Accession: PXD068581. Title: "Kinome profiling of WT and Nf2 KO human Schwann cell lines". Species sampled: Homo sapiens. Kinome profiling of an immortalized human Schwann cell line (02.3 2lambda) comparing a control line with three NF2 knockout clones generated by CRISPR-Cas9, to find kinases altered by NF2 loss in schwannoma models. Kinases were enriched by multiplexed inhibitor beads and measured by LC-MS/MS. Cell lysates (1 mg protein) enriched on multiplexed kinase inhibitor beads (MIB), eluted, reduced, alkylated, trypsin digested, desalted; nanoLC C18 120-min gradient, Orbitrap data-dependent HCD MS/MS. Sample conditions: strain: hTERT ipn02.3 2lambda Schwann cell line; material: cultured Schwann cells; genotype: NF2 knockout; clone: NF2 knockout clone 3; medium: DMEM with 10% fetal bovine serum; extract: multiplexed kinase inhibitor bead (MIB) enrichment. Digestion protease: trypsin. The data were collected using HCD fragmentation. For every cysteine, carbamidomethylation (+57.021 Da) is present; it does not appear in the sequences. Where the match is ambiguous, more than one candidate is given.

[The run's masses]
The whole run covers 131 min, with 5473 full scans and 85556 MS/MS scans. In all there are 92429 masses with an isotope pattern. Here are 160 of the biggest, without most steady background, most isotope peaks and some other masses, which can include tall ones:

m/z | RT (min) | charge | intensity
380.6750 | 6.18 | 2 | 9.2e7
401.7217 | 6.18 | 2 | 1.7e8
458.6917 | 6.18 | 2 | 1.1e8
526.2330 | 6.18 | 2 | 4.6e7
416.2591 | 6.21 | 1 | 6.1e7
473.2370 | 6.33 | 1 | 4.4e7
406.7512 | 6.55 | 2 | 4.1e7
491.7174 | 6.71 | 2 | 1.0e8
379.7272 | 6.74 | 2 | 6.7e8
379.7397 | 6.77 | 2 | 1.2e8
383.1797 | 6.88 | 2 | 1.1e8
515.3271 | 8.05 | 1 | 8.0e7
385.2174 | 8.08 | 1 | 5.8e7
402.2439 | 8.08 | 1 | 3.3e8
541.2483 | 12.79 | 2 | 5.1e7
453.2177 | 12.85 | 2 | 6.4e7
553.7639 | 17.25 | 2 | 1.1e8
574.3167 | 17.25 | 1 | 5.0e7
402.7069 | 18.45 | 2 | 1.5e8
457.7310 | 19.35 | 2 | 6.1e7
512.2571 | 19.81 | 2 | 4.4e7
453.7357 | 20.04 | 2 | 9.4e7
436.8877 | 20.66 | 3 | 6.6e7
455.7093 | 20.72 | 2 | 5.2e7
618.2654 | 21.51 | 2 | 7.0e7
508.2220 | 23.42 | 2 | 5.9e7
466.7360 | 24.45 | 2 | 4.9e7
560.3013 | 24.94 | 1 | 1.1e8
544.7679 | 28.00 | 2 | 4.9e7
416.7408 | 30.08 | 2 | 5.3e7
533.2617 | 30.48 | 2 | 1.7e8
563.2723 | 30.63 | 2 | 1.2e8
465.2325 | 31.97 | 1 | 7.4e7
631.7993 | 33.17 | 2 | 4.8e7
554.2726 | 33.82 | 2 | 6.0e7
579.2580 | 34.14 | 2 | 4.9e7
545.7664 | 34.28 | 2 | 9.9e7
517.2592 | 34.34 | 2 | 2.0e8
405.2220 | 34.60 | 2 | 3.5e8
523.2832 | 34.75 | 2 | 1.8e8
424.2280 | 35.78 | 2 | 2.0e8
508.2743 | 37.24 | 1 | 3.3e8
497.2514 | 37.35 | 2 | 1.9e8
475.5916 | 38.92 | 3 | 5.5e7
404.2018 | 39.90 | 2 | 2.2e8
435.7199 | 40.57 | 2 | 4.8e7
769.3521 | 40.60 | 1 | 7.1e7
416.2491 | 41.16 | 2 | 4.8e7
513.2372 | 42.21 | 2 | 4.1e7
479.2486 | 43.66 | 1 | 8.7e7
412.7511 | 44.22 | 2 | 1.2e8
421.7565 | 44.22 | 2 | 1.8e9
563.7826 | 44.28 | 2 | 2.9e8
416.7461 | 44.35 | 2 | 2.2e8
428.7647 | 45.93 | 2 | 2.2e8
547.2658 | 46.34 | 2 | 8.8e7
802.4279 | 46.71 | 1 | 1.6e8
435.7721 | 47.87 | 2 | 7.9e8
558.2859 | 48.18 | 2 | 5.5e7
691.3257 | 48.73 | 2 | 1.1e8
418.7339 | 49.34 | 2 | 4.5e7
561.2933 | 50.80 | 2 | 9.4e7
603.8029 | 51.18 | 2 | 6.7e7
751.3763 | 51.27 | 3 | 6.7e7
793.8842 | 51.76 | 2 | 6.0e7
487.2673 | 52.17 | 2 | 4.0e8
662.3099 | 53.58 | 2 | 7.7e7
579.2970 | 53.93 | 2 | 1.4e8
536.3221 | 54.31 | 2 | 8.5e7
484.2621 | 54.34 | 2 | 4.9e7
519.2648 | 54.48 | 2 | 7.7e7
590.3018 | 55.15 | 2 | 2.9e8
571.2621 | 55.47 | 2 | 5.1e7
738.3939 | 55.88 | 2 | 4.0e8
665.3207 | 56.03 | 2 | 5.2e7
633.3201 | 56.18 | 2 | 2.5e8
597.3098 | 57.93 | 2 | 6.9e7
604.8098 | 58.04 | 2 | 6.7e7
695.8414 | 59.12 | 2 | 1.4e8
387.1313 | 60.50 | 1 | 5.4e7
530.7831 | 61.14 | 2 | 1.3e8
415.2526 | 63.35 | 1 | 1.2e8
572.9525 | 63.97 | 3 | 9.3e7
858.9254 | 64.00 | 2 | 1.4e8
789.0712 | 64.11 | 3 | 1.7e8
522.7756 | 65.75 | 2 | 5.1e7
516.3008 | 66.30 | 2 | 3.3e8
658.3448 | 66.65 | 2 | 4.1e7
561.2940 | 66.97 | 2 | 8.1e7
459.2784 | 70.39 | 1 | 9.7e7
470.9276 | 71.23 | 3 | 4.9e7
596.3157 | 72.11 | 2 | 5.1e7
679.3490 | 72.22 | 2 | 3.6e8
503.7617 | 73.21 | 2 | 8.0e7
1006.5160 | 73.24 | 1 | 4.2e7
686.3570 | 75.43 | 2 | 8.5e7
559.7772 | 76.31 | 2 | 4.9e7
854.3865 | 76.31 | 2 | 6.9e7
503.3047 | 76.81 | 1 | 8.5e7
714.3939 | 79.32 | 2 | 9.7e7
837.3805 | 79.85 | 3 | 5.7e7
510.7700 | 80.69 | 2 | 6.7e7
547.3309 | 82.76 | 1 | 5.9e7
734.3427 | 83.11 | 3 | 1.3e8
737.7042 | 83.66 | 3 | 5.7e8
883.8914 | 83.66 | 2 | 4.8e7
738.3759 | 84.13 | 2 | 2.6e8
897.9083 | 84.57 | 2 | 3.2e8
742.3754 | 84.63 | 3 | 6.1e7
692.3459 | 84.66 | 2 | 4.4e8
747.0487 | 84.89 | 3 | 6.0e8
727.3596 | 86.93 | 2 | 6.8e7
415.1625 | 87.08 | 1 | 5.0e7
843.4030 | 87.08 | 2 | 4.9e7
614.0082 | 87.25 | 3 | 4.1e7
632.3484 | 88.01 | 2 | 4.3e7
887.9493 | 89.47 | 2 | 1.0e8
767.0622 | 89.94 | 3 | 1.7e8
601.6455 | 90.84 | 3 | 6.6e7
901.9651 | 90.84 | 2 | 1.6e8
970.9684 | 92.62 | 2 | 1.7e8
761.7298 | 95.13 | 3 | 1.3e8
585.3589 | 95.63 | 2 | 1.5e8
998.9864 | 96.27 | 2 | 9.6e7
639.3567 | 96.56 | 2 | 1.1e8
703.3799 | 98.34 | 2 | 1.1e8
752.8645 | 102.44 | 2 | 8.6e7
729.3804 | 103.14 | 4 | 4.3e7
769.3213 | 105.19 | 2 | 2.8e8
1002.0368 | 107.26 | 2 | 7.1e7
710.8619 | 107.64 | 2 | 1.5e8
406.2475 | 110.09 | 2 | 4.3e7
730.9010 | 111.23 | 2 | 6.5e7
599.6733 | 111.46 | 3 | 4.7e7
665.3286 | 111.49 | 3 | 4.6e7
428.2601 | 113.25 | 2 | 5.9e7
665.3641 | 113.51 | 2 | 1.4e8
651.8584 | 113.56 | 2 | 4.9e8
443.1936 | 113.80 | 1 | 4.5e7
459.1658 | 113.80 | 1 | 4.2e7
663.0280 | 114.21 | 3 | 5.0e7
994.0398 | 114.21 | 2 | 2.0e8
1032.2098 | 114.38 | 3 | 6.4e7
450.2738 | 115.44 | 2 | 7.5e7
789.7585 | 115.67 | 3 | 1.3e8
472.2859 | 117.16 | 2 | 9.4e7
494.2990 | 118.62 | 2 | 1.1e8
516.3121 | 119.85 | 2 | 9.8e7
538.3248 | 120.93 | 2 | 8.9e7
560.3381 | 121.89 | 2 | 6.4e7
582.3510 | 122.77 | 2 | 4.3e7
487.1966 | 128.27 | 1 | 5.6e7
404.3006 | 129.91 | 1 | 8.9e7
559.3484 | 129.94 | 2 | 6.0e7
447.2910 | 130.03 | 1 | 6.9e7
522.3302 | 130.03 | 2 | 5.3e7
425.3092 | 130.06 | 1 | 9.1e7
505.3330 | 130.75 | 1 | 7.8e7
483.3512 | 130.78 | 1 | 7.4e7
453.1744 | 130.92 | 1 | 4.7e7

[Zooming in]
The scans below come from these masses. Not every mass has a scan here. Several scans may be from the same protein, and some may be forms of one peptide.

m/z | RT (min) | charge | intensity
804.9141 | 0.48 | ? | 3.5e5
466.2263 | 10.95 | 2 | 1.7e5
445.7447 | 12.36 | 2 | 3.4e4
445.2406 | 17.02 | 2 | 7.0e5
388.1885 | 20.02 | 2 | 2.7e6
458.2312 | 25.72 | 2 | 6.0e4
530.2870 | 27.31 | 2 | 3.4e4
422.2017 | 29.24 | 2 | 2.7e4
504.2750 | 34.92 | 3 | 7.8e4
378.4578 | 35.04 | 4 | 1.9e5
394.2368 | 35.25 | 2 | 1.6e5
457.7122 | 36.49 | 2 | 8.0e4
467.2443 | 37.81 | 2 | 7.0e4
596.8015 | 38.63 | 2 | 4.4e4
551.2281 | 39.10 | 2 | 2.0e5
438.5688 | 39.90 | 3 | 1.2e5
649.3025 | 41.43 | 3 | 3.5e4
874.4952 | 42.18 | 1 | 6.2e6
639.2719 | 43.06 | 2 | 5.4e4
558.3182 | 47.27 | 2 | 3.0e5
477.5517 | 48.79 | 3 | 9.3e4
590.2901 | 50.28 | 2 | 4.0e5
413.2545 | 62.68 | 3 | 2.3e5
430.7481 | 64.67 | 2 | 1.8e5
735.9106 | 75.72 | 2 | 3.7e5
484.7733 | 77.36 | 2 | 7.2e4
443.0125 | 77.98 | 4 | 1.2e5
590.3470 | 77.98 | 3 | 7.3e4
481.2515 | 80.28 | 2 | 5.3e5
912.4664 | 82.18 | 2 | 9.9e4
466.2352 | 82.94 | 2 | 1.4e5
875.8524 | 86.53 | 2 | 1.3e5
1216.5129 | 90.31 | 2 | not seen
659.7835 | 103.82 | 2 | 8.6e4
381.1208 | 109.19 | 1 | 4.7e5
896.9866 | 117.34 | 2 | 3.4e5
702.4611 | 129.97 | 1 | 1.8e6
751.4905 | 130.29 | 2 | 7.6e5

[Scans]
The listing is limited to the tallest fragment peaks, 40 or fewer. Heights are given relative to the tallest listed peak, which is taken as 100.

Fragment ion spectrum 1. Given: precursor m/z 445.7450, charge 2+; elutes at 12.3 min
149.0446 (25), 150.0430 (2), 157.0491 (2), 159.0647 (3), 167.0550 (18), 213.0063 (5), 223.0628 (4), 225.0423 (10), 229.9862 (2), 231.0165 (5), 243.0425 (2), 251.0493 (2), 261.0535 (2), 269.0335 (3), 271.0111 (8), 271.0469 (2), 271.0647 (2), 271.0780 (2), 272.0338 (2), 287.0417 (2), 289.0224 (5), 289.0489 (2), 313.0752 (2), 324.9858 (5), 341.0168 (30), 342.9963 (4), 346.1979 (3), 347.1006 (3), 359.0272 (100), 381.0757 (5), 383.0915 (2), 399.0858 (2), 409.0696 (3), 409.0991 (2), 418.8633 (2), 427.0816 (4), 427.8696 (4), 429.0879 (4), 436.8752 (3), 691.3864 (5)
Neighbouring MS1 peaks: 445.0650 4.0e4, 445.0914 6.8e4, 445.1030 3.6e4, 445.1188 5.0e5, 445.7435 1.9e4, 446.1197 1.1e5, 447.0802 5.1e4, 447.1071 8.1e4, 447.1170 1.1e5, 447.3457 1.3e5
Top hit: QAPPGPPAR
Certainty: 60%
From: TBC1 domain family member 3 (TBC1D3, Q8IZP1) (or a close relative), if the peptide is right
Interpreted peaks: 346.1979: y7^2; 691.3864: y7

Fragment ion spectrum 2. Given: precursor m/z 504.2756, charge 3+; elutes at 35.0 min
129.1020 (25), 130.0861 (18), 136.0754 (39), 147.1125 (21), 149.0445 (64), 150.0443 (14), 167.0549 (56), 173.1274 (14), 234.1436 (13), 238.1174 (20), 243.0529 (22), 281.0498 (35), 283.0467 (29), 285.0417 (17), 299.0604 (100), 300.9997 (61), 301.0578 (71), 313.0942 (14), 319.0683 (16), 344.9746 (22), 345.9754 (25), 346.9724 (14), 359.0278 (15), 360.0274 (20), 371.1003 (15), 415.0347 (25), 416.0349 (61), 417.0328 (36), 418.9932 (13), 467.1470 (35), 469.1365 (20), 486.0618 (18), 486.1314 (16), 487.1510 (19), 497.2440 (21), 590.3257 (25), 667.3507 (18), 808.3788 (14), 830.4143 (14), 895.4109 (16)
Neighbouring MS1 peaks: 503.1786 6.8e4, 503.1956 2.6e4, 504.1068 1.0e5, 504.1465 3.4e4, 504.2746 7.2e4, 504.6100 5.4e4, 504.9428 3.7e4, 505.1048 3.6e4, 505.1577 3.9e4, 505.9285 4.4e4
Top hit: QRPDIGYVHQVAK
Certainty: 60%
From: Serine/threonine-protein kinase Nek6 (NEK6, Q9HC98), if the peptide is right
Interpreted peaks: 129.1020: y1-H2O; 130.0861: y1-NH3; 136.0754: immonium Y; 147.1125: y1; 497.2440: b4; 667.3507: b6; 830.4143: b7

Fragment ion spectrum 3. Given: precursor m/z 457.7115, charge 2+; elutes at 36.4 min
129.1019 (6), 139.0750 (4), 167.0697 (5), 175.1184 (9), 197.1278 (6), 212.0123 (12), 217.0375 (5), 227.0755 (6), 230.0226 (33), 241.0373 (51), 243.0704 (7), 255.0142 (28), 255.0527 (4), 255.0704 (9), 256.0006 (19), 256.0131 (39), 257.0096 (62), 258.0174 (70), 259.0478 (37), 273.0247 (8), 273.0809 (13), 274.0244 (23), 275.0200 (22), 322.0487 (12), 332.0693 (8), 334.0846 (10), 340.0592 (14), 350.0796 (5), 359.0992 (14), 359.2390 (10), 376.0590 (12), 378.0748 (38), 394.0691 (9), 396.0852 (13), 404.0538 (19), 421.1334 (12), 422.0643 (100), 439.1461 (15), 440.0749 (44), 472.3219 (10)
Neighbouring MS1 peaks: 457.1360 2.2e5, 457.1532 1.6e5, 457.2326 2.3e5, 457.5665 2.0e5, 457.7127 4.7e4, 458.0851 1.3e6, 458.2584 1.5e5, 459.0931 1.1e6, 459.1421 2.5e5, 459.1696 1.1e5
Top hit: [-17.0265]-QLEEEQR
Certainty: 60%
From: Mitogen-activated protein kinase kinase kinase kinase 4 (MAP4K4, O95819) (or a close relative), if the peptide is right
Interpreted peaks: 175.1184: y1; 197.1278: a2

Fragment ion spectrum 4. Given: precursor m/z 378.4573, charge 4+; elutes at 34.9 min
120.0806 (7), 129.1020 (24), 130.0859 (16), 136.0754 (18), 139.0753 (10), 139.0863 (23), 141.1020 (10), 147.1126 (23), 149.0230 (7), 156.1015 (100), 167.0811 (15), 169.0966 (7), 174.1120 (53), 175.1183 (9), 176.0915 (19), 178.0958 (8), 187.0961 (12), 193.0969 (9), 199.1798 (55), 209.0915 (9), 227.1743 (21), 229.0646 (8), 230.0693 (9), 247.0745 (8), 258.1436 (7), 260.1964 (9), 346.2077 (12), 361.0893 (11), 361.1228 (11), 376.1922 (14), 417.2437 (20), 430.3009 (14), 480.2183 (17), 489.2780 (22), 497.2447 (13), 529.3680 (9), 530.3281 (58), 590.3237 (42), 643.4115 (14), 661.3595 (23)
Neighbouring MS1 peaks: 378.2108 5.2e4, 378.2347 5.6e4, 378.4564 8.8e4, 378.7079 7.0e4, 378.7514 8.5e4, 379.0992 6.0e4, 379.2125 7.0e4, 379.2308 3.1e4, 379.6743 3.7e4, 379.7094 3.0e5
Top hit: QRPDIGYVHQVAK
Certainty: 25%
From: Serine/threonine-protein kinase Nek6 (NEK6, Q9HC98), if the peptide is right
Interpreted peaks: 129.1020: y1-H2O; 130.0859: y1-NH3; 136.0754: immonium Y; 147.1126: y1; 480.2183: b4-NH3; 497.2447: b4

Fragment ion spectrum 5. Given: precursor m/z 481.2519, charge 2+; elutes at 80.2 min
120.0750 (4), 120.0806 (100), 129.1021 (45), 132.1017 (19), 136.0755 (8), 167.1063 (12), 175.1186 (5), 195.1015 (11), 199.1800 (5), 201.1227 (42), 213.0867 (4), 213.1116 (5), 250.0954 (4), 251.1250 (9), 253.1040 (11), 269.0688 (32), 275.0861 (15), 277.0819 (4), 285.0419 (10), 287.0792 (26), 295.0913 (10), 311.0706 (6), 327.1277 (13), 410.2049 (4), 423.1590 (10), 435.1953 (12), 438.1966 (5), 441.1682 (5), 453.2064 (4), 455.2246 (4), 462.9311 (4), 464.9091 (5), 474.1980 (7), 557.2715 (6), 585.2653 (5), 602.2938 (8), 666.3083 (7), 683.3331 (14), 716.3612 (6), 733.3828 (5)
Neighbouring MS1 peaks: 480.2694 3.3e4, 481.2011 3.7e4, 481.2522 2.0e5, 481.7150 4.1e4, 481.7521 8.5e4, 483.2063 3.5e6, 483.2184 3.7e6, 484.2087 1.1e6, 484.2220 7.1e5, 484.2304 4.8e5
Top hit: DIKPDNFL
Certainty: 55%
From: Casein kinase I isoform alpha (CSNK1A1, P48729) (or a close relative), if the peptide is right
Interpreted peaks: 120.0806: immonium F; 132.1017: y1; 201.1227: a2; 327.1277: int(PDN); 455.2246: int(KPDN); 474.1980: int(PDNF); 666.3083: b6-NH3; 683.3331: b6; 716.3612: y6-NH3; 733.3828: y6

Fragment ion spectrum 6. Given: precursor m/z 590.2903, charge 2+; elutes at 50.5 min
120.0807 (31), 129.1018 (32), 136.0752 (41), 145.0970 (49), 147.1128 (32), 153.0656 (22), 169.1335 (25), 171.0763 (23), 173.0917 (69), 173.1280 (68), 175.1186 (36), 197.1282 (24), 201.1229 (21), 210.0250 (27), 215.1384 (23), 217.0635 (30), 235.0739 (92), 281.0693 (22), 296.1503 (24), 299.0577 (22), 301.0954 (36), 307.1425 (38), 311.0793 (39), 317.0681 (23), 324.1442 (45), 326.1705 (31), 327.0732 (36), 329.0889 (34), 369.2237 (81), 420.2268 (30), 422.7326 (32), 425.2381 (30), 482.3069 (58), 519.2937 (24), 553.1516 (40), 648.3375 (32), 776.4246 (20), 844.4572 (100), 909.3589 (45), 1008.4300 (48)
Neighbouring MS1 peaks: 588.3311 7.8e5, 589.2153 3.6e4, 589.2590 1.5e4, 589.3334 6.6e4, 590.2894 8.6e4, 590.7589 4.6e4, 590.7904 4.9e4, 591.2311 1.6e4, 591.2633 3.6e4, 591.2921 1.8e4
Top hit: M[+15.9949]STPVEVLCK
Certainty: 99%
From: Casein kinase I isoform alpha (CSNK1A1, P48729) (or a close relative)
Interpreted peaks: 129.1018: y1-H2O; 147.1128: y1; 171.0763: b2-CH4SO; 217.0635: b2-H2O; 235.0739: b2; 307.1425: y2; 326.1705: int(PVE); 420.2268: y3; 422.7326: y7^2; 425.2381: int(PVEV); 519.2937: y4; 648.3375: y5; 844.4572: y7

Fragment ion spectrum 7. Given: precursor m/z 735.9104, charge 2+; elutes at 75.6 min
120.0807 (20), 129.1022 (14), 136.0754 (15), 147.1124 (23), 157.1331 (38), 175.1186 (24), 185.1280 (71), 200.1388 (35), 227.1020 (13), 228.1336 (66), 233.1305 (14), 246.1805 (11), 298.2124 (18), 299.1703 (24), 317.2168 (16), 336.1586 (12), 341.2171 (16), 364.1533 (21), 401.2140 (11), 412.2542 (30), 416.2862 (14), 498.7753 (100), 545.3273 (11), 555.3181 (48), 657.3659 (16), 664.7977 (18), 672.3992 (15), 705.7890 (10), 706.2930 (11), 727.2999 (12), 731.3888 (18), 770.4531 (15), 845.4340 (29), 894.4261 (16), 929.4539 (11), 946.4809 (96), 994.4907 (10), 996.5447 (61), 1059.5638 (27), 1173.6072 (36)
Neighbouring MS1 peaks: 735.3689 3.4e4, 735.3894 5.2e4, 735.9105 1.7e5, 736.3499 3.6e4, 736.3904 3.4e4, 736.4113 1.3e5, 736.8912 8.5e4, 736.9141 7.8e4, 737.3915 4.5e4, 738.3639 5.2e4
Top hit: LAINITNGEEVAVK
Certainty: 99%
From: Casein kinase I isoform alpha (CSNK1A1, P48729)
Interpreted peaks: 129.1022: y1-H2O; 147.1124: y1; 157.1331: a2; 185.1280: b2; 200.1388: int(IN-CO); 228.1336: int(IN); 246.1805: y2; 298.2124: b3; 299.1703: int(AIN); 317.2168: y3; 341.2171: int(INI); 412.2542: b4; 416.2862: y4; 545.3273: y5; 731.3888: y7; 845.4340: y8; 929.4539: y9-NH3; 946.4809: y9; 1059.5638: y10; 1173.6072: y11

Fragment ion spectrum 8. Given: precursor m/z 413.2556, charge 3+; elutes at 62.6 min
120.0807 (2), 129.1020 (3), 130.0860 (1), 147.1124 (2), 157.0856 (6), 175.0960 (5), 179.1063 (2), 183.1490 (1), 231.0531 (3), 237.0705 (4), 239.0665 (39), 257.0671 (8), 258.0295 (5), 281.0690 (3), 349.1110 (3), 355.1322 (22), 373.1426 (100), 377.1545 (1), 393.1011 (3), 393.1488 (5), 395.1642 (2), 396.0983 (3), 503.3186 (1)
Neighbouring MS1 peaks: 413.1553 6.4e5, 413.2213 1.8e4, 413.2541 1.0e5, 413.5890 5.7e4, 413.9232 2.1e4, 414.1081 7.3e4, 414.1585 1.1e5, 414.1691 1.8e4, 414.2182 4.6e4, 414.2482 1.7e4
Top hit: PLKPADLTALAK
Certainty: 55%
From: Mitogen-activated protein kinase kinase kinase kinase 4 (MAP4K4, O95819), if the peptide is right
Interpreted peaks: 129.1020: y1-H2O; 130.0860: y1-NH3; 147.1124: y1; 183.1490: a2; 503.3186: y5

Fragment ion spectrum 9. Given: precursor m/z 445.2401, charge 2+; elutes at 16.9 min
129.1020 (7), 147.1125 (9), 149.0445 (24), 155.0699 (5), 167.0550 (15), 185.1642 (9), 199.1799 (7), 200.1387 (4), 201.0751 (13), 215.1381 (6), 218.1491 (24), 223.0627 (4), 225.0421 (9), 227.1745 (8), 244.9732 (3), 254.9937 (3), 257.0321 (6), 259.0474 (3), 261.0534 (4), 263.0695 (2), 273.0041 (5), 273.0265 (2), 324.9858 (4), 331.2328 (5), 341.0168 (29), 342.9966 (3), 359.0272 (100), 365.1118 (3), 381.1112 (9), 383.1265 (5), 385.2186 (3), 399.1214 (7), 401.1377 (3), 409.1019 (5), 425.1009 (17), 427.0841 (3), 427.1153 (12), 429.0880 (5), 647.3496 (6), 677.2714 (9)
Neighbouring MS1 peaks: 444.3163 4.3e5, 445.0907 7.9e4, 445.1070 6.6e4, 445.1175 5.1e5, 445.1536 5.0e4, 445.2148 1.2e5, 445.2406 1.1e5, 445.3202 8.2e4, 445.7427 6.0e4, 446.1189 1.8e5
Top hit: IEYVHTK
Certainty: 85%
From: Casein kinase I isoform alpha (CSNK1A1, P48729) (or a close relative)
Interpreted peaks: 129.1020: y1-H2O; 147.1125: y1; 215.1381: a2; 385.2186: y3; 647.3496: y5

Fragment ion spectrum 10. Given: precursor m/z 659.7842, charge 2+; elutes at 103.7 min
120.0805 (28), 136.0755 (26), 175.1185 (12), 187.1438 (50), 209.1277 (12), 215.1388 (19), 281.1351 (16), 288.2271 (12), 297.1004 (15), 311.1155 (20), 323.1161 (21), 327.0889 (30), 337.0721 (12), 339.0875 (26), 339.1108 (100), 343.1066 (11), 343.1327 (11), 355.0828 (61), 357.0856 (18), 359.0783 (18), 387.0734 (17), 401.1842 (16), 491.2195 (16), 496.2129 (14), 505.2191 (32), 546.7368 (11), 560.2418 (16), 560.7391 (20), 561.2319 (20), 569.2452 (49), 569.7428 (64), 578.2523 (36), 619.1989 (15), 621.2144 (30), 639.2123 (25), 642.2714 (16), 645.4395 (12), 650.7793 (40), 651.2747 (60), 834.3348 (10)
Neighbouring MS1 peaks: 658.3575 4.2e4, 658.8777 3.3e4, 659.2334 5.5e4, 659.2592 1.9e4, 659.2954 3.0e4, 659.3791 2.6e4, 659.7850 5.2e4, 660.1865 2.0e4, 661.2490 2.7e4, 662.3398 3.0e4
Top hit: no peptide assigned

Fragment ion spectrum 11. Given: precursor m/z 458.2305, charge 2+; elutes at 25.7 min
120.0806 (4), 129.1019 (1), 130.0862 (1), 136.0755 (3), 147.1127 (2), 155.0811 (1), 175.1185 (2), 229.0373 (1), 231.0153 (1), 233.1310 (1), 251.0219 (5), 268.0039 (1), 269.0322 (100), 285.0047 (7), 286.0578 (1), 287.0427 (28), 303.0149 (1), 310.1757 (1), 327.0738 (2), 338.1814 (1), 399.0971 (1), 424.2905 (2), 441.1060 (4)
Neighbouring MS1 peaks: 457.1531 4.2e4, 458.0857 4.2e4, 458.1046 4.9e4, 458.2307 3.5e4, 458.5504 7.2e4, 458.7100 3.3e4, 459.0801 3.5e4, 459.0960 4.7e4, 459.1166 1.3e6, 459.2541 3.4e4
Top hit: GTYGQVYK
Certainty: 55%
From: Mitogen-activated protein kinase kinase kinase kinase 4 (MAP4K4, O95819) (or a close relative), if the peptide is right
Interpreted peaks: 129.1019: y1-H2O; 130.0862: y1-NH3; 136.0755: immonium Y; 147.1127: y1; 310.1757: y2

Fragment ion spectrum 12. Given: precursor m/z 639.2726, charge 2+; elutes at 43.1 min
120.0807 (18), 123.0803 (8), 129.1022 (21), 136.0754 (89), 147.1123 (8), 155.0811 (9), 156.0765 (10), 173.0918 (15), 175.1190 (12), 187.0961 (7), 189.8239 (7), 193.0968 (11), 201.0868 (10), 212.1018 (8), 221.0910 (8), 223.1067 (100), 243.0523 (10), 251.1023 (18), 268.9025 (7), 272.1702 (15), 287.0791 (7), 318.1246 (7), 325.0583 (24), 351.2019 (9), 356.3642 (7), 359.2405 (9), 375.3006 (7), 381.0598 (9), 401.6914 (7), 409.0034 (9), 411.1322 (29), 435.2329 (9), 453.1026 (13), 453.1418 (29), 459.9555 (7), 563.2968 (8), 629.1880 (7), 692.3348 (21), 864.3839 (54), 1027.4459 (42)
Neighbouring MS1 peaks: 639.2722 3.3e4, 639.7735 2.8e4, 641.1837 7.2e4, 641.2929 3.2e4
Top hit: SYYGDEQYPR
Certainty: 99%
From: Prolyl endopeptidase FAP (FAP, Q12884)
Interpreted peaks: 136.0754: immonium Y; 175.1190: y1; 193.0968: int(YG-CO); 221.0910: int(YG); 223.1067: a2; 251.1023: b2; 272.1702: y2; 435.2329: y3; 563.2968: y4; 692.3348: y5; 864.3839: y7; 1027.4459: y8

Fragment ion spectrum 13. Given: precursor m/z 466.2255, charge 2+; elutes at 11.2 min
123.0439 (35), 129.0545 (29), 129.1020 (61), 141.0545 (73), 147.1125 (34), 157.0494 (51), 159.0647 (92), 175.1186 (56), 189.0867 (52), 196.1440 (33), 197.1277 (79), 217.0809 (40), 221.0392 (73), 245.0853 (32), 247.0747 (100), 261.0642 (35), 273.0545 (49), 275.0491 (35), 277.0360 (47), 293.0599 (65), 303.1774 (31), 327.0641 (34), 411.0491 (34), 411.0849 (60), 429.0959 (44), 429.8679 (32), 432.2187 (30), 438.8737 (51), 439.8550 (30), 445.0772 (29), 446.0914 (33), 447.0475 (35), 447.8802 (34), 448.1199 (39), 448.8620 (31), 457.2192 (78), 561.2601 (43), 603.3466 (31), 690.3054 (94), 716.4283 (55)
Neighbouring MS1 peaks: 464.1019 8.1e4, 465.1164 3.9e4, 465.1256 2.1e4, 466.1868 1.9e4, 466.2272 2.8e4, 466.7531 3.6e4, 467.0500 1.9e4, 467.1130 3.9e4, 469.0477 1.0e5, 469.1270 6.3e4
Top hit: QLEEEQR
Certainty: 99%
From: Mitogen-activated protein kinase kinase kinase kinase 4 (MAP4K4, O95819) (or a close relative)
Interpreted peaks: 175.1186: y1; 303.1774: y2; 432.2187: y3; 457.2192: prec-H2O^2; 561.2601: y4; 690.3054: y5

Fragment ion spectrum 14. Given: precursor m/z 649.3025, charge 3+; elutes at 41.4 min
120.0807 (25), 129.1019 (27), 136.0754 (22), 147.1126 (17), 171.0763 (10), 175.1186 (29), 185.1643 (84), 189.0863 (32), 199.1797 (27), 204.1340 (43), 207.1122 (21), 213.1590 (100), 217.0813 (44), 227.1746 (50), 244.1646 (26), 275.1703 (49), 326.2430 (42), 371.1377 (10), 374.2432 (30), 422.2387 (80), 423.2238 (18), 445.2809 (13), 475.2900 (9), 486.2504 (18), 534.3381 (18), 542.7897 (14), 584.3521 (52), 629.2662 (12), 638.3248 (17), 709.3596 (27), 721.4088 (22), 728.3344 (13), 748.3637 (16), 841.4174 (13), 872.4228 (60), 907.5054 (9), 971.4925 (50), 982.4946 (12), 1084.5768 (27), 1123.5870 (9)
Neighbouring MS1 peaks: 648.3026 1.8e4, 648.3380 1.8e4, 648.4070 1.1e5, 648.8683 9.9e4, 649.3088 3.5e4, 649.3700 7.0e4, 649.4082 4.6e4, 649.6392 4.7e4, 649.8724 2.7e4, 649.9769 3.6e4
Top hit: SESFSNGNSESVHPALQR
Certainty: 90%
From: Mitogen-activated protein kinase kinase kinase kinase 4 (MAP4K4, O95819)
Interpreted peaks: 120.0807: immonium F; 175.1186: y1; 189.0863: a2; 217.0813: b2; 584.3521: y5; 721.4088: y6; 748.3637: y14^2; 907.5054: y8; 1123.5870: y10

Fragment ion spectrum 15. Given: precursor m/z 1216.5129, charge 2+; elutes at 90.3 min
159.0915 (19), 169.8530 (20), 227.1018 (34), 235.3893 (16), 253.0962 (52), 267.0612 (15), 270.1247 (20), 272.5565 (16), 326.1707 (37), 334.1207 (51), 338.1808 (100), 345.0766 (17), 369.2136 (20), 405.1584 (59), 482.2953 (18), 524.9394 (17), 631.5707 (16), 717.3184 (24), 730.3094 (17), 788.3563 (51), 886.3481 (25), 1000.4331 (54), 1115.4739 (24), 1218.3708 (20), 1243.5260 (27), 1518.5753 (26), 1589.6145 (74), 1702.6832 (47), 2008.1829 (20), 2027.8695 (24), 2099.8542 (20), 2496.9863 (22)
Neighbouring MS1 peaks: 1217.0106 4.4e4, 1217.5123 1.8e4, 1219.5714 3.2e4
Top hit: WM[+15.9949]APEVIACDENPDATYDYR
Certainty: 98%
From: Mitogen-activated protein kinase kinase kinase kinase 4 (MAP4K4, O95819) (or a close relative)
Interpreted peaks: 159.0915: immonium W; 227.1018: int(PE); 270.1247: b2-CH4SO; 326.1707: int(PEV); 334.1207: b2; 338.1808: y2; 405.1584: b3; 717.3184: y5; 788.3563: y6; 886.3481: y7-NH3; 1000.4331: y8; 1243.5260: y10; 1518.5753: y12; 1589.6145: y13; 1702.6832: y14; 2027.8695: y17

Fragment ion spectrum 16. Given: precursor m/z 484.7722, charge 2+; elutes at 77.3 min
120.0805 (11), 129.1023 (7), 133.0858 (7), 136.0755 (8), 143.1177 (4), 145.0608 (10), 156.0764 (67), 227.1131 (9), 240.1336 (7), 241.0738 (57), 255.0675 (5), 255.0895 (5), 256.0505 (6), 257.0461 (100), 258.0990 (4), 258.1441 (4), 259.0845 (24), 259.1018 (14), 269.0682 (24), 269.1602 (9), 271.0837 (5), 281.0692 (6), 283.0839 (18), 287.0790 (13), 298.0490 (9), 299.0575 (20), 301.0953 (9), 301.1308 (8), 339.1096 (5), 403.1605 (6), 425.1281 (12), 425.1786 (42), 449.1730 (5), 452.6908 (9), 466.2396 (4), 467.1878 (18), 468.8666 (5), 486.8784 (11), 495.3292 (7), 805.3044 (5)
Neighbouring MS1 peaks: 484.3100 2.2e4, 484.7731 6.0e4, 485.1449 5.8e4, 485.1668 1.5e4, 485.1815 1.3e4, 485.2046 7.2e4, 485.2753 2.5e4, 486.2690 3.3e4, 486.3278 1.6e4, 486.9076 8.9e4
Top hit: SGDTLLLLH
Certainty: 98%
From: Transmembrane protein 43 (TMEM43, Q9BTV4)
Interpreted peaks: 145.0608: b2; 156.0764: y1; 269.1602: y2; 495.3292: y4

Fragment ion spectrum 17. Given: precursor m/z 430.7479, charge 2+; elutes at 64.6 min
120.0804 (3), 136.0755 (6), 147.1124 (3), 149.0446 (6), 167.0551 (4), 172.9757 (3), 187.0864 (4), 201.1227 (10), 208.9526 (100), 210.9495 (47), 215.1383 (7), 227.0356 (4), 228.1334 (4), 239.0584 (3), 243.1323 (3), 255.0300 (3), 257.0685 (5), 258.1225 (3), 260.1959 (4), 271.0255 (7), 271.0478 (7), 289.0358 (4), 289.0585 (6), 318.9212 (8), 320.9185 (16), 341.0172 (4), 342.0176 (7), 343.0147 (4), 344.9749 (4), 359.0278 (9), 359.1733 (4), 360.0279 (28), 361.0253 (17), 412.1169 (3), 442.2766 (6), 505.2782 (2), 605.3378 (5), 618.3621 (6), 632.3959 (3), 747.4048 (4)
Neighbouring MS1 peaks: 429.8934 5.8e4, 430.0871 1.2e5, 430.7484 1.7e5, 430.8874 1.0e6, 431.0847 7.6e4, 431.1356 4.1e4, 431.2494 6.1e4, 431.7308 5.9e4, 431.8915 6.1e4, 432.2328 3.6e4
Top hit: LEINMLK
Certainty: 90%
From: Mitogen-activated protein kinase kinase kinase kinase 4 (MAP4K4, O95819)
Interpreted peaks: 147.1124: y1; 215.1383: a2; 243.1323: b2; 260.1959: y2; 505.2782: y4; 618.3621: y5; 747.4048: y6

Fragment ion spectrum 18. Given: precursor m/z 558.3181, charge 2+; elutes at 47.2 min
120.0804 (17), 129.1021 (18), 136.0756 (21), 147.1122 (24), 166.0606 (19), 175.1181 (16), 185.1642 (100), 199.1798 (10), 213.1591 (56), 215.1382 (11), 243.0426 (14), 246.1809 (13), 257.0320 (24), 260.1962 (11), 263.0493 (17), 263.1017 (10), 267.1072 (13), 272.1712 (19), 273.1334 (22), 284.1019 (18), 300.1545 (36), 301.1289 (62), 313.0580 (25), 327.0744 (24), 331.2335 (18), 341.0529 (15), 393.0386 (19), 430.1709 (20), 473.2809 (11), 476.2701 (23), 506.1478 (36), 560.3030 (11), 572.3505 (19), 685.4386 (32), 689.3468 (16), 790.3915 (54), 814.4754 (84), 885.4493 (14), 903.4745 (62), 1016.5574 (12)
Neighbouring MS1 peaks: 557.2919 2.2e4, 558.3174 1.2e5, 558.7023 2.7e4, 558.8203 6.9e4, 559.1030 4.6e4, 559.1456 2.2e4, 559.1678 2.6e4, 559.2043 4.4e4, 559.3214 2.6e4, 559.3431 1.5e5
Top hit: VLLTENAEVK
Certainty: 99%
From: Mitogen-activated protein kinase kinase kinase kinase 4 (MAP4K4, O95819) (or a close relative)
Interpreted peaks: 129.1021: y1-H2O; 147.1122: y1; 185.1642: a2; 213.1591: b2; 246.1809: y2; 300.1545: int(AEV); 560.3030: y5; 689.3468: y6; 790.3915: y7; 903.4745: y8; 1016.5574: y9

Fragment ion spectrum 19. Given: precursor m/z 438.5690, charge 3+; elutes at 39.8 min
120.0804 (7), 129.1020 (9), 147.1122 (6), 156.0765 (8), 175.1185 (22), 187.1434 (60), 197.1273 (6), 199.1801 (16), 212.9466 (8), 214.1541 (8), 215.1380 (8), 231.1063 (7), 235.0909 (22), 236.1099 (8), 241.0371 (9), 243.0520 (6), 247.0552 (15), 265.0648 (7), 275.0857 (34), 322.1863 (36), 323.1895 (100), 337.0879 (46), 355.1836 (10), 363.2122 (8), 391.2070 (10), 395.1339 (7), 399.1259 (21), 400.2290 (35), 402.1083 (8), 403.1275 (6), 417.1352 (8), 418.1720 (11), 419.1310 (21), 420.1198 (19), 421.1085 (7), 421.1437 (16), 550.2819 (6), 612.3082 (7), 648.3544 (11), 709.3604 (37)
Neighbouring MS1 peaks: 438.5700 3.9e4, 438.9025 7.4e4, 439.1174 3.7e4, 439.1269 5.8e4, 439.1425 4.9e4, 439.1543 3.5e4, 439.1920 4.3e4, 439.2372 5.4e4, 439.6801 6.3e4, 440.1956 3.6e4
Top hit: TLGPVHPPDPQR
Certainty: 85%
From: Serine/threonine-protein kinase Nek6 (NEK6, Q9HC98)
Interpreted peaks: 175.1185: y1; 187.1434: a2; 197.1273: b2-H2O; 215.1380: b2; 355.1836: y6^2; 391.2070: int(GPVH); 400.2290: y3; 550.2819: y10^2; 612.3082: y5; 709.3604: y6

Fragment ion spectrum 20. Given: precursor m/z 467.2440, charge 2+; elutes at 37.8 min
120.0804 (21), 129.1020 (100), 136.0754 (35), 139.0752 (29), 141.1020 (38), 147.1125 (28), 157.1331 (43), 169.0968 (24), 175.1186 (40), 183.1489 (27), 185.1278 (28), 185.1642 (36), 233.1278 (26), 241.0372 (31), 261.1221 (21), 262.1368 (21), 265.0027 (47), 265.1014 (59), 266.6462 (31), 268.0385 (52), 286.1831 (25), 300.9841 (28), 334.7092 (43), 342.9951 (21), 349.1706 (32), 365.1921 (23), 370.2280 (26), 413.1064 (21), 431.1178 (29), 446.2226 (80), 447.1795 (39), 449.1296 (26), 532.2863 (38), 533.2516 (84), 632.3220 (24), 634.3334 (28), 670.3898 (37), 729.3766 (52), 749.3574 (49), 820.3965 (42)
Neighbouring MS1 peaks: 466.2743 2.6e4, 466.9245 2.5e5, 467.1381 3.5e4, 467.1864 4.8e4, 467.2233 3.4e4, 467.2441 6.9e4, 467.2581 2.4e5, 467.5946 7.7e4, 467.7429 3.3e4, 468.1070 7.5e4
Top hit: LADQMISR
Certainty: 98%
From: Casein kinase I isoform alpha (CSNK1A1, P48729) (or a close relative)
Interpreted peaks: 157.1331: a2; 175.1186: y1; 185.1278: b2; 634.3334: y5; 749.3574: y6; 820.3965: y7

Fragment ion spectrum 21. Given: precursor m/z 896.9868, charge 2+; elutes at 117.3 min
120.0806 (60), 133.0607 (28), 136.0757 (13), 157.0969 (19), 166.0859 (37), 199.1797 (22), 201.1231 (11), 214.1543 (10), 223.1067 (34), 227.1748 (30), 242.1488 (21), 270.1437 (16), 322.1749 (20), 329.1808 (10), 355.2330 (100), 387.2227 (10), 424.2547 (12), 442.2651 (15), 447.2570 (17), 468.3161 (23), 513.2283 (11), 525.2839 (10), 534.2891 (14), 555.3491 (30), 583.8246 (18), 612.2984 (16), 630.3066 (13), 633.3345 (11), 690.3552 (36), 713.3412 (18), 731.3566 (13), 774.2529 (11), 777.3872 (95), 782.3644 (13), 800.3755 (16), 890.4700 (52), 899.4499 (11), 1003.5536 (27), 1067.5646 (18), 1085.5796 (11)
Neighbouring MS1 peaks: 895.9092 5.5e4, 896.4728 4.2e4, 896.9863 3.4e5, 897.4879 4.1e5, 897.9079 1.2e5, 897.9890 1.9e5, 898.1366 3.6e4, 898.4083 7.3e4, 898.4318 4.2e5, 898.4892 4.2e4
Top hit: LLQISPSSGTTVTSVVGF
Certainty: 90%
From: Mitogen-activated protein kinase kinase kinase kinase 4 (MAP4K4, O95819)
Interpreted peaks: 120.0806: immonium F; 157.0969: int(VG); 166.0859: y1; 199.1797: a2; 201.1231: int(IS); 214.1543: int(LQ-CO); 223.1067: y2; 227.1748: b2; 242.1488: int(LQ); 322.1749: y3; 329.1808: int(QIS); 355.2330: b3; 387.2227: int(VTSV); 442.2651: int(LQIS); 468.3161: b4; 555.3491: b5; 1067.5646: b11-H2O; 1085.5796: b11

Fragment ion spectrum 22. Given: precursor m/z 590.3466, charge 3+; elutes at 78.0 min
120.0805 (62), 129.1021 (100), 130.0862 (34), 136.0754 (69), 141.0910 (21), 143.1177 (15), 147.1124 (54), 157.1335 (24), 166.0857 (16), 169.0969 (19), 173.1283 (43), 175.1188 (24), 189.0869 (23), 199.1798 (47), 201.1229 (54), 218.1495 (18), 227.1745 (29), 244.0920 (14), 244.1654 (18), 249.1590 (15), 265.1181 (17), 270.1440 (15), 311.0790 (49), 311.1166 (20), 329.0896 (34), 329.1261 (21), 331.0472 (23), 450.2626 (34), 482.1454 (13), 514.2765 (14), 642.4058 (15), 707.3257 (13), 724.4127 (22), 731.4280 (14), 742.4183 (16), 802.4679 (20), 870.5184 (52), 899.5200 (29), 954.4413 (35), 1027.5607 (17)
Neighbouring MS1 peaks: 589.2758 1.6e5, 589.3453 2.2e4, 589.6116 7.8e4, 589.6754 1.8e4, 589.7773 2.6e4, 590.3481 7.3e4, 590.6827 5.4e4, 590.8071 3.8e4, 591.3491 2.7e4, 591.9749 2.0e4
Top hit: EVFRPLKPADLTALAK
Certainty: 90%
From: Mitogen-activated protein kinase kinase kinase kinase 4 (MAP4K4, O95819)
Interpreted peaks: 120.0805: immonium F; 129.1021: y1-H2O; 130.0862: y1-NH3; 147.1124: y1; 201.1229: a2; 218.1495: y2; 450.2626: y9^2; 514.2765: b4-H2O; 724.4127: b6-H2O; 731.4280: y7; 742.4183: b6; 802.4679: y8; 870.5184: b7; 899.5200: y9

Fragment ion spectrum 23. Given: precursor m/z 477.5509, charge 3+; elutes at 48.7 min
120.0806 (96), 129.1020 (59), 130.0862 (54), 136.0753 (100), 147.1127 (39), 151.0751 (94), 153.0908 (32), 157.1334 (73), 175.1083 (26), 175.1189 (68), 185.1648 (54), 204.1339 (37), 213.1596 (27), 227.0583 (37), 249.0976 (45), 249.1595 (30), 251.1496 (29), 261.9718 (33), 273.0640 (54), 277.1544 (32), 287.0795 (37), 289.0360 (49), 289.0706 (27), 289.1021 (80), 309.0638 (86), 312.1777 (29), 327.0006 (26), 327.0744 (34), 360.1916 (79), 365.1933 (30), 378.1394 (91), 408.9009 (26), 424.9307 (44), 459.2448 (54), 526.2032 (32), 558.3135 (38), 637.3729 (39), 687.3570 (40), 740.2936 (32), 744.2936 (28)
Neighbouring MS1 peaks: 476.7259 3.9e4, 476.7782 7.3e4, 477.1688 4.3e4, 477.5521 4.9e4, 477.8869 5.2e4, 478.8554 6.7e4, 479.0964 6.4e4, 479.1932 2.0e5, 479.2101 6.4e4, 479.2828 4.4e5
Top hit: HGDFSAEEVFHR
Certainty: 90%
From: Transmembrane protein 43 (TMEM43, Q9BTV4)
Interpreted peaks: 120.0806: immonium F; 175.1189: y1; 312.1777: y2; 459.2448: y3; 526.2032: b5-H2O; 558.3135: y4; 687.3570: y5; 744.2936: b7

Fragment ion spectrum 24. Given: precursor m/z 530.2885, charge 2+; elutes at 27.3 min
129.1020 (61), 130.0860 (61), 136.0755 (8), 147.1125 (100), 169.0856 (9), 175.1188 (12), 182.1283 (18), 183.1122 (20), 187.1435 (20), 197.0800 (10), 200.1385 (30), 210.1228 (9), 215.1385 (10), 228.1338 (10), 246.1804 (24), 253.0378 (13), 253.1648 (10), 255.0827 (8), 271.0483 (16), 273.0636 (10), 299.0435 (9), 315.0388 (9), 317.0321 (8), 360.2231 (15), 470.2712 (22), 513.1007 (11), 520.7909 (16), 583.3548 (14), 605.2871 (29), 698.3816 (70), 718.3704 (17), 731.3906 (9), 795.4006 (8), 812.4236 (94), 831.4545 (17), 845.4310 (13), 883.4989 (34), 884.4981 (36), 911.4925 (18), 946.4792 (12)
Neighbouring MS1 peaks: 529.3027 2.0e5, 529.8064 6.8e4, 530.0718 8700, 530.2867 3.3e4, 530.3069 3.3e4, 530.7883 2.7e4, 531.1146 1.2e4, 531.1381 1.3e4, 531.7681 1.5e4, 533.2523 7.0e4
Compared with scan 7, this peptide measures about 411.24 Da lighter. The peaks in common include that scan's y1, y2, y7, y8 and y9.
Top hit: ITNGEEVAVK
Certainty: 99%
From: Casein kinase I isoform alpha (CSNK1A1, P48729)
Interpreted peaks: 129.1020: y1-H2O; 130.0860: y1-NH3; 147.1125: y1; 187.1435: a2; 215.1385: b2; 246.1804: y2; 731.3906: y7; 845.4310: y8; 946.4792: y9

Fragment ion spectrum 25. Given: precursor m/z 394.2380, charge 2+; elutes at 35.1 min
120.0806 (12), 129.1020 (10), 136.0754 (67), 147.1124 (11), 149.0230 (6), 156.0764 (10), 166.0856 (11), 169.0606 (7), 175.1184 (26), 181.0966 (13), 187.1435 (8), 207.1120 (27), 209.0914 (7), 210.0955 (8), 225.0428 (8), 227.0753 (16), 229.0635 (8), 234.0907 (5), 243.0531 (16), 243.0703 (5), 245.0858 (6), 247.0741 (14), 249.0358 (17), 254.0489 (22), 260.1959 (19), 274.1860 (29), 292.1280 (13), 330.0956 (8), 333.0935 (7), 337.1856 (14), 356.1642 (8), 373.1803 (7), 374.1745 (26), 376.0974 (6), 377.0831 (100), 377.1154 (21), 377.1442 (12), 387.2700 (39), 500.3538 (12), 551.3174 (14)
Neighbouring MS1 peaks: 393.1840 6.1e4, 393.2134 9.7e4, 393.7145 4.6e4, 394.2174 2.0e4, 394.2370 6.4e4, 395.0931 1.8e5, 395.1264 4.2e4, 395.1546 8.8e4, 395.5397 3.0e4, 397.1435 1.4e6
Top hit: EGTLIVR
Certainty: 99%
From: Mitogen-activated protein kinase kinase kinase kinase 4 (MAP4K4, O95819) (or a close relative)
Interpreted peaks: 169.0606: b2-H2O; 175.1184: y1; 274.1860: y2; 387.2700: y3; 500.3538: y4

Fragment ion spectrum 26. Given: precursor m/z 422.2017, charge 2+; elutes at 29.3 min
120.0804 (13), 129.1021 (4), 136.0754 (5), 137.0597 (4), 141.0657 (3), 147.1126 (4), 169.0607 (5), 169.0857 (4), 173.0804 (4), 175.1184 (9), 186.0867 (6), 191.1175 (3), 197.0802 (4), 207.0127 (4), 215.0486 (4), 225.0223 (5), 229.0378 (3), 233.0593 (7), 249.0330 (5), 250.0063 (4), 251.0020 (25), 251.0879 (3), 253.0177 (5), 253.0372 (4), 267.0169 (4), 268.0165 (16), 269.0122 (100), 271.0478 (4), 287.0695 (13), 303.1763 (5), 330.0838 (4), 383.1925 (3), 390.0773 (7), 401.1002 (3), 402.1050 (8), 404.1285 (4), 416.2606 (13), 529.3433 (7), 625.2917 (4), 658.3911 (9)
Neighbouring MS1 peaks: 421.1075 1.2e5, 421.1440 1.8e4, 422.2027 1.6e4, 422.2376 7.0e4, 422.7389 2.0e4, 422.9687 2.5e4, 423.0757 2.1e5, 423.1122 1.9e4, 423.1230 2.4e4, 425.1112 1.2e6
Top hit: FAYEGTR
Certainty: 30%
From: Serine-protein kinase ATM (ATM, Q13315), if the peptide is right
Interpreted peaks: 120.0804: immonium F; 136.0754: immonium Y; 175.1184: y1; 191.1175: a2; 625.2917: y5

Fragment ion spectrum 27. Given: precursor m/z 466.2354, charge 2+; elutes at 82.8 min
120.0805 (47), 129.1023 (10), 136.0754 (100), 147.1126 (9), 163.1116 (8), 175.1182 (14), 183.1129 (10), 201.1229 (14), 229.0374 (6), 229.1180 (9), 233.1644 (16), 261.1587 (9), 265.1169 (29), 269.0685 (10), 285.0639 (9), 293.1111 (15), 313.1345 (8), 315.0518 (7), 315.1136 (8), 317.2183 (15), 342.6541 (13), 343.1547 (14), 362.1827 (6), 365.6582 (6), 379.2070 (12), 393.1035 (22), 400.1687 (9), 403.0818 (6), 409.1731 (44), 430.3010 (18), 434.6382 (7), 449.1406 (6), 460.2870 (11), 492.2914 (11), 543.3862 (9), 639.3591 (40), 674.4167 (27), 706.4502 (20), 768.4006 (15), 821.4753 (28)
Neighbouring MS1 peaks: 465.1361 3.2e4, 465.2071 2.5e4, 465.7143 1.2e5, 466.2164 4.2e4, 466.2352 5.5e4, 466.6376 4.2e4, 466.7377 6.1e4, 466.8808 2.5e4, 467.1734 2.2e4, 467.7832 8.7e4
Top hit: YEFLFGR
Certainty: 99%
From: PH and SEC7 domain-containing protein 3 (PSD3, Q9NYI0)
Interpreted peaks: 120.0805: immonium F; 136.0754: immonium Y; 175.1182: y1; 233.1644: int(FL-CO); 261.1587: int(FL); 265.1169: a2; 293.1111: b2; 362.1827: y3-NH3; 379.2070: y3; 492.2914: y4; 639.3591: y5; 768.4006: y6

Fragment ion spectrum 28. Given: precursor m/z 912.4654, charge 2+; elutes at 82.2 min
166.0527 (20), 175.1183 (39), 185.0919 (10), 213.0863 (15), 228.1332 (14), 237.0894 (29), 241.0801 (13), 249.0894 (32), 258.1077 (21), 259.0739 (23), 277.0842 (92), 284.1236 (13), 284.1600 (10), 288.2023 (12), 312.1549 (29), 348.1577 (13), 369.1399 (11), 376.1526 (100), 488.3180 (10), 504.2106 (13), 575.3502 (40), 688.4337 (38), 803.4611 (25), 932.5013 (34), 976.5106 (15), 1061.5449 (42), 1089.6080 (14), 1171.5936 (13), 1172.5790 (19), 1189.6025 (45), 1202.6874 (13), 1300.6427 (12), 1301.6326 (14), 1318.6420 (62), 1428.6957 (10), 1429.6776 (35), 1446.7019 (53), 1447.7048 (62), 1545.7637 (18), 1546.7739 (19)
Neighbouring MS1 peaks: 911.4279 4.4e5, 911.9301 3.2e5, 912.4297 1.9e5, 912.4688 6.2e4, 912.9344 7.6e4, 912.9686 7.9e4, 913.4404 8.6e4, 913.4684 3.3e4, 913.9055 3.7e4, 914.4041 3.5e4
Top hit: HLEVLQQQLLQEQAM[+15.9949]
Certainty: 65%
From: Mitogen-activated protein kinase kinase kinase kinase 4 (MAP4K4, O95819), if the peptide is right
Interpreted peaks: 166.0527: y1; 237.0894: y2; 976.5106: b8; 1089.6080: b9; 1202.6874: b10

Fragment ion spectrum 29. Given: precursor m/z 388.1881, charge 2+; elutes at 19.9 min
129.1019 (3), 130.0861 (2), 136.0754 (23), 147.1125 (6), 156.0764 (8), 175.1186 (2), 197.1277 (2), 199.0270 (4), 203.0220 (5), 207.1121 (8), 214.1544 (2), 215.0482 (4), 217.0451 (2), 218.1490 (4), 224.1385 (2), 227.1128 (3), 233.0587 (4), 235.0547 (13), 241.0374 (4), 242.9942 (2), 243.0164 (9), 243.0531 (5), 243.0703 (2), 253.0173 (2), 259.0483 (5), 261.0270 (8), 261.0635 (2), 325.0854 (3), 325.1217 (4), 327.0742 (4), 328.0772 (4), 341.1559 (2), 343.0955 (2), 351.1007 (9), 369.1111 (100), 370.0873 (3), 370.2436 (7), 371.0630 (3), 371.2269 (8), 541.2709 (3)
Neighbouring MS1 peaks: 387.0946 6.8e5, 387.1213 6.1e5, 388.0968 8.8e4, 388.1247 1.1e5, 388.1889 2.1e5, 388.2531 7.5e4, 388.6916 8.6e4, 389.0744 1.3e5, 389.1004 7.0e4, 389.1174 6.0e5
Top hit: YASINAH
Certainty: 65%
From: Casein kinase I isoform alpha (CSNK1A1, P48729) (or a close relative), if the peptide is right
Interpreted peaks: 136.0754: immonium Y; 156.0764: y1; 207.1121: a2; 227.1128: y2; 341.1559: y3; 541.2709: y5

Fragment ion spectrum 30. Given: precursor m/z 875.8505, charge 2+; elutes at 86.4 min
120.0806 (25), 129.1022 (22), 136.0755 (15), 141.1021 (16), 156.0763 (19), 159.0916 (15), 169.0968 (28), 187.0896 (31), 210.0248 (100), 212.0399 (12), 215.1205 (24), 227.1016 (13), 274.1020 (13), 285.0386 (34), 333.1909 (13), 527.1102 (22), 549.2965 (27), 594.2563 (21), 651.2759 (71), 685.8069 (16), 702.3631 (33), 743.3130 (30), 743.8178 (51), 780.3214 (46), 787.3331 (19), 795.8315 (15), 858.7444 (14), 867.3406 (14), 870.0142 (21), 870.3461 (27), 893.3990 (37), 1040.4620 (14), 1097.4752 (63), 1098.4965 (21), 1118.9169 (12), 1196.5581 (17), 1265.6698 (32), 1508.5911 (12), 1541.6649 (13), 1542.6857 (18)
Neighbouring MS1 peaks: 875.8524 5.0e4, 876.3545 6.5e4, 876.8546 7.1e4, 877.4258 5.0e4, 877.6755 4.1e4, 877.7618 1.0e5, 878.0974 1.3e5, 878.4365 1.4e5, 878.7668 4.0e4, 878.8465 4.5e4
Top hit: not identified

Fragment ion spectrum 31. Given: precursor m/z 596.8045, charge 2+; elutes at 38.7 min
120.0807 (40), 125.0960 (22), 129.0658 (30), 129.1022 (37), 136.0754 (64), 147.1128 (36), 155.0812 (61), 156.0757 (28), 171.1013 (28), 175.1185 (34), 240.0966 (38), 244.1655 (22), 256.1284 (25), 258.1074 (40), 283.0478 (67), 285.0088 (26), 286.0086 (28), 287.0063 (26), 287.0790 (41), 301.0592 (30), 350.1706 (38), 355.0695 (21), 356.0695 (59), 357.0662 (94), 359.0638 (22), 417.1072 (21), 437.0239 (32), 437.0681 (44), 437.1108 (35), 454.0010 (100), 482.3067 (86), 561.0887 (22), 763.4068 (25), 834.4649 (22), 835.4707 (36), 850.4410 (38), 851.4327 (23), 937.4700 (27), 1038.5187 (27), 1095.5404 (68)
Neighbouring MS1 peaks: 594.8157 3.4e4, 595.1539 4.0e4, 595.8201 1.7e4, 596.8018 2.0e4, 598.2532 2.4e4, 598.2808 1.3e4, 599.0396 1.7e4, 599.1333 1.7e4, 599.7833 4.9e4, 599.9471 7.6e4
Top hit: PGTSSGTFSPVR
Certainty: 90%
From: PH and SEC7 domain-containing protein 3 (PSD3, Q9NYI0)
Interpreted peaks: 120.0807: immonium F; 155.0812: b2; 175.1185: y1; 256.1284: b3; 763.4068: y7; 850.4410: y8; 937.4700: y9; 1038.5187: y10; 1095.5404: y11

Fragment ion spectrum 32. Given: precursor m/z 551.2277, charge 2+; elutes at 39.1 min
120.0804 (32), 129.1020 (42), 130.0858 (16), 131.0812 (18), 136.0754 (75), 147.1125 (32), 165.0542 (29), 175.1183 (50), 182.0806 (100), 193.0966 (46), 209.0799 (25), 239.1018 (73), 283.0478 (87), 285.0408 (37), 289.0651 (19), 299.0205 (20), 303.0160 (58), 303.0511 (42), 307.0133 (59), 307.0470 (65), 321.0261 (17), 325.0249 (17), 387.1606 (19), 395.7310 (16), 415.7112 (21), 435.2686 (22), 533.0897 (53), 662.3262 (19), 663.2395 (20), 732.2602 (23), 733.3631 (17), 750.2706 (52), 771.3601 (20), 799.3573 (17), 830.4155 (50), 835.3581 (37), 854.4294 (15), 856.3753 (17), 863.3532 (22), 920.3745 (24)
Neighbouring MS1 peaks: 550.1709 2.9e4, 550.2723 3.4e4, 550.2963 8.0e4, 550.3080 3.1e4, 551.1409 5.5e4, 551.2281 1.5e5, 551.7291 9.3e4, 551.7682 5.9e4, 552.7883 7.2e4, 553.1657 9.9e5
Top hit: RDDM[+15.9949]ESLGY
Certainty: 99%
From: Casein kinase I isoform alpha (CSNK1A1, P48729) (or a close relative)
Interpreted peaks: 136.0754: immonium Y; 182.0806: y1; 239.1018: y2; 387.1606: b3; 663.2395: b5; 732.2602: b6-H2O; 750.2706: b6; 799.3573: b7-CH4SO; 835.3581: a7; 856.3753: b8-CH4SO; 863.3532: b7; 920.3745: b8

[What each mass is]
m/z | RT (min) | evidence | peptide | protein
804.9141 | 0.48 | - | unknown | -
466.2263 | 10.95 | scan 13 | QLEEEQR | MAP4K4 (or a close relative)
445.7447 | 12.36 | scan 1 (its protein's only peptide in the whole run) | QAPPGPPAR (uncertain) | TBC1D3 (or a close relative), if the peptide is right (rests on one peptide)
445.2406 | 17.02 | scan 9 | IEYVHTK | CSNK1A1 (or a close relative)
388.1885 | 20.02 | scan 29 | YASINAH (uncertain) | CSNK1A1 (or a close relative), if the peptide is right
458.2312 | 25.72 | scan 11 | GTYGQVYK (uncertain) | MAP4K4 (or a close relative), if the peptide is right
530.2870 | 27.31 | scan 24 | ITNGEEVAVK | CSNK1A1
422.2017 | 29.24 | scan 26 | FAYEGTR (only a guess) | ATM, if the peptide is right
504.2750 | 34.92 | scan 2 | QRPDIGYVHQVAK (uncertain) | NEK6, if the peptide is right
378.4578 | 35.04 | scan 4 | QRPDIGYVHQVAK (only a guess) | NEK6, if the peptide is right
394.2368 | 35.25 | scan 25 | EGTLIVR | MAP4K4 (or a close relative)
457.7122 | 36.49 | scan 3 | [-17.0265]-QLEEEQR (uncertain) | MAP4K4 (or a close relative), if the peptide is right
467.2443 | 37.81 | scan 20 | LADQMISR | CSNK1A1 (or a close relative)
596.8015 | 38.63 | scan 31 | PGTSSGTFSPVR | PSD3
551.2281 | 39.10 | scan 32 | RDDM[+15.9949]ESLGY | CSNK1A1 (or a close relative)
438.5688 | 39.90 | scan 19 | TLGPVHPPDPQR | NEK6
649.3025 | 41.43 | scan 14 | SESFSNGNSESVHPALQR | MAP4K4
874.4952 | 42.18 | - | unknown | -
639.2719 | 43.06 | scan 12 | SYYGDEQYPR | FAP
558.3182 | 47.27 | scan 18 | VLLTENAEVK | MAP4K4 (or a close relative)
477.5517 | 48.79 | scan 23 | HGDFSAEEVFHR | TMEM43
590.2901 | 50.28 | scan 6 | M[+15.9949]STPVEVLCK | CSNK1A1 (or a close relative)
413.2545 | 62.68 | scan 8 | PLKPADLTALAK (uncertain) | MAP4K4, if the peptide is right
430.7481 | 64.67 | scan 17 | LEINMLK | MAP4K4
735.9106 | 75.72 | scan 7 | LAINITNGEEVAVK | CSNK1A1
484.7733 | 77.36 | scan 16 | SGDTLLLLH | TMEM43
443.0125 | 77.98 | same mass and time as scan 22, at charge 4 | EVFRPLKPADLTALAK | MAP4K4
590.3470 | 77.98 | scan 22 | EVFRPLKPADLTALAK | MAP4K4
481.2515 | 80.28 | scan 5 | DIKPDNFL (uncertain) | CSNK1A1 (or a close relative), if the peptide is right
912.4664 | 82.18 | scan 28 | HLEVLQQQLLQEQAM[+15.9949] (uncertain) | MAP4K4, if the peptide is right
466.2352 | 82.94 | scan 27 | YEFLFGR | PSD3
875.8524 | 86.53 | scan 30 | unknown | -
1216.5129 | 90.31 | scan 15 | WM[+15.9949]APEVIACDENPDATYDYR | MAP4K4 (or a close relative)
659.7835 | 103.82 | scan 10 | unknown | -
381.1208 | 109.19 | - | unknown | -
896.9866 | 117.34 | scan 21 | LLQISPSSGTTVTSVVGF | MAP4K4
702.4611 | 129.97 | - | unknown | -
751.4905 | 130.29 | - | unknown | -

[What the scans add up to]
- Scans 6, 7, 9, 20, 24 and 32: 6 peptides of Casein kinase I isoform alpha (CSNK1A1, P48729). These scans cover residues 33-46, 116-130, 201-209 and 241-250 of its 337 residues. 4 of the peptides could also come from a close relative. Scans 5 and 29 may belong here too.
- Scans 13, 14, 15, 17, 18, 21, 22 and 25: 8 peptides of Mitogen-activated protein kinase kinase kinase kinase 4 (MAP4K4, O95819). These scans cover residues 68-74, 159-168, 194-213, 471-477, 600-617, 732-747, 832-838 and 864-881 of its 1239 residues. 4 of the peptides could also come from a close relative. Scans 3, 8, 11 and 28 may belong here too.
- Scans 16 and 23: 2 peptides of Transmembrane protein 43 (TMEM43, Q9BTV4). These scans cover residues 279-299 of its 400 residues.
- Scans 27 and 31: 2 peptides of PH and SEC7 domain-containing protein 3 (PSD3, Q9NYI0). These scans cover residues 29-35 and 372-383 of its 1048 residues.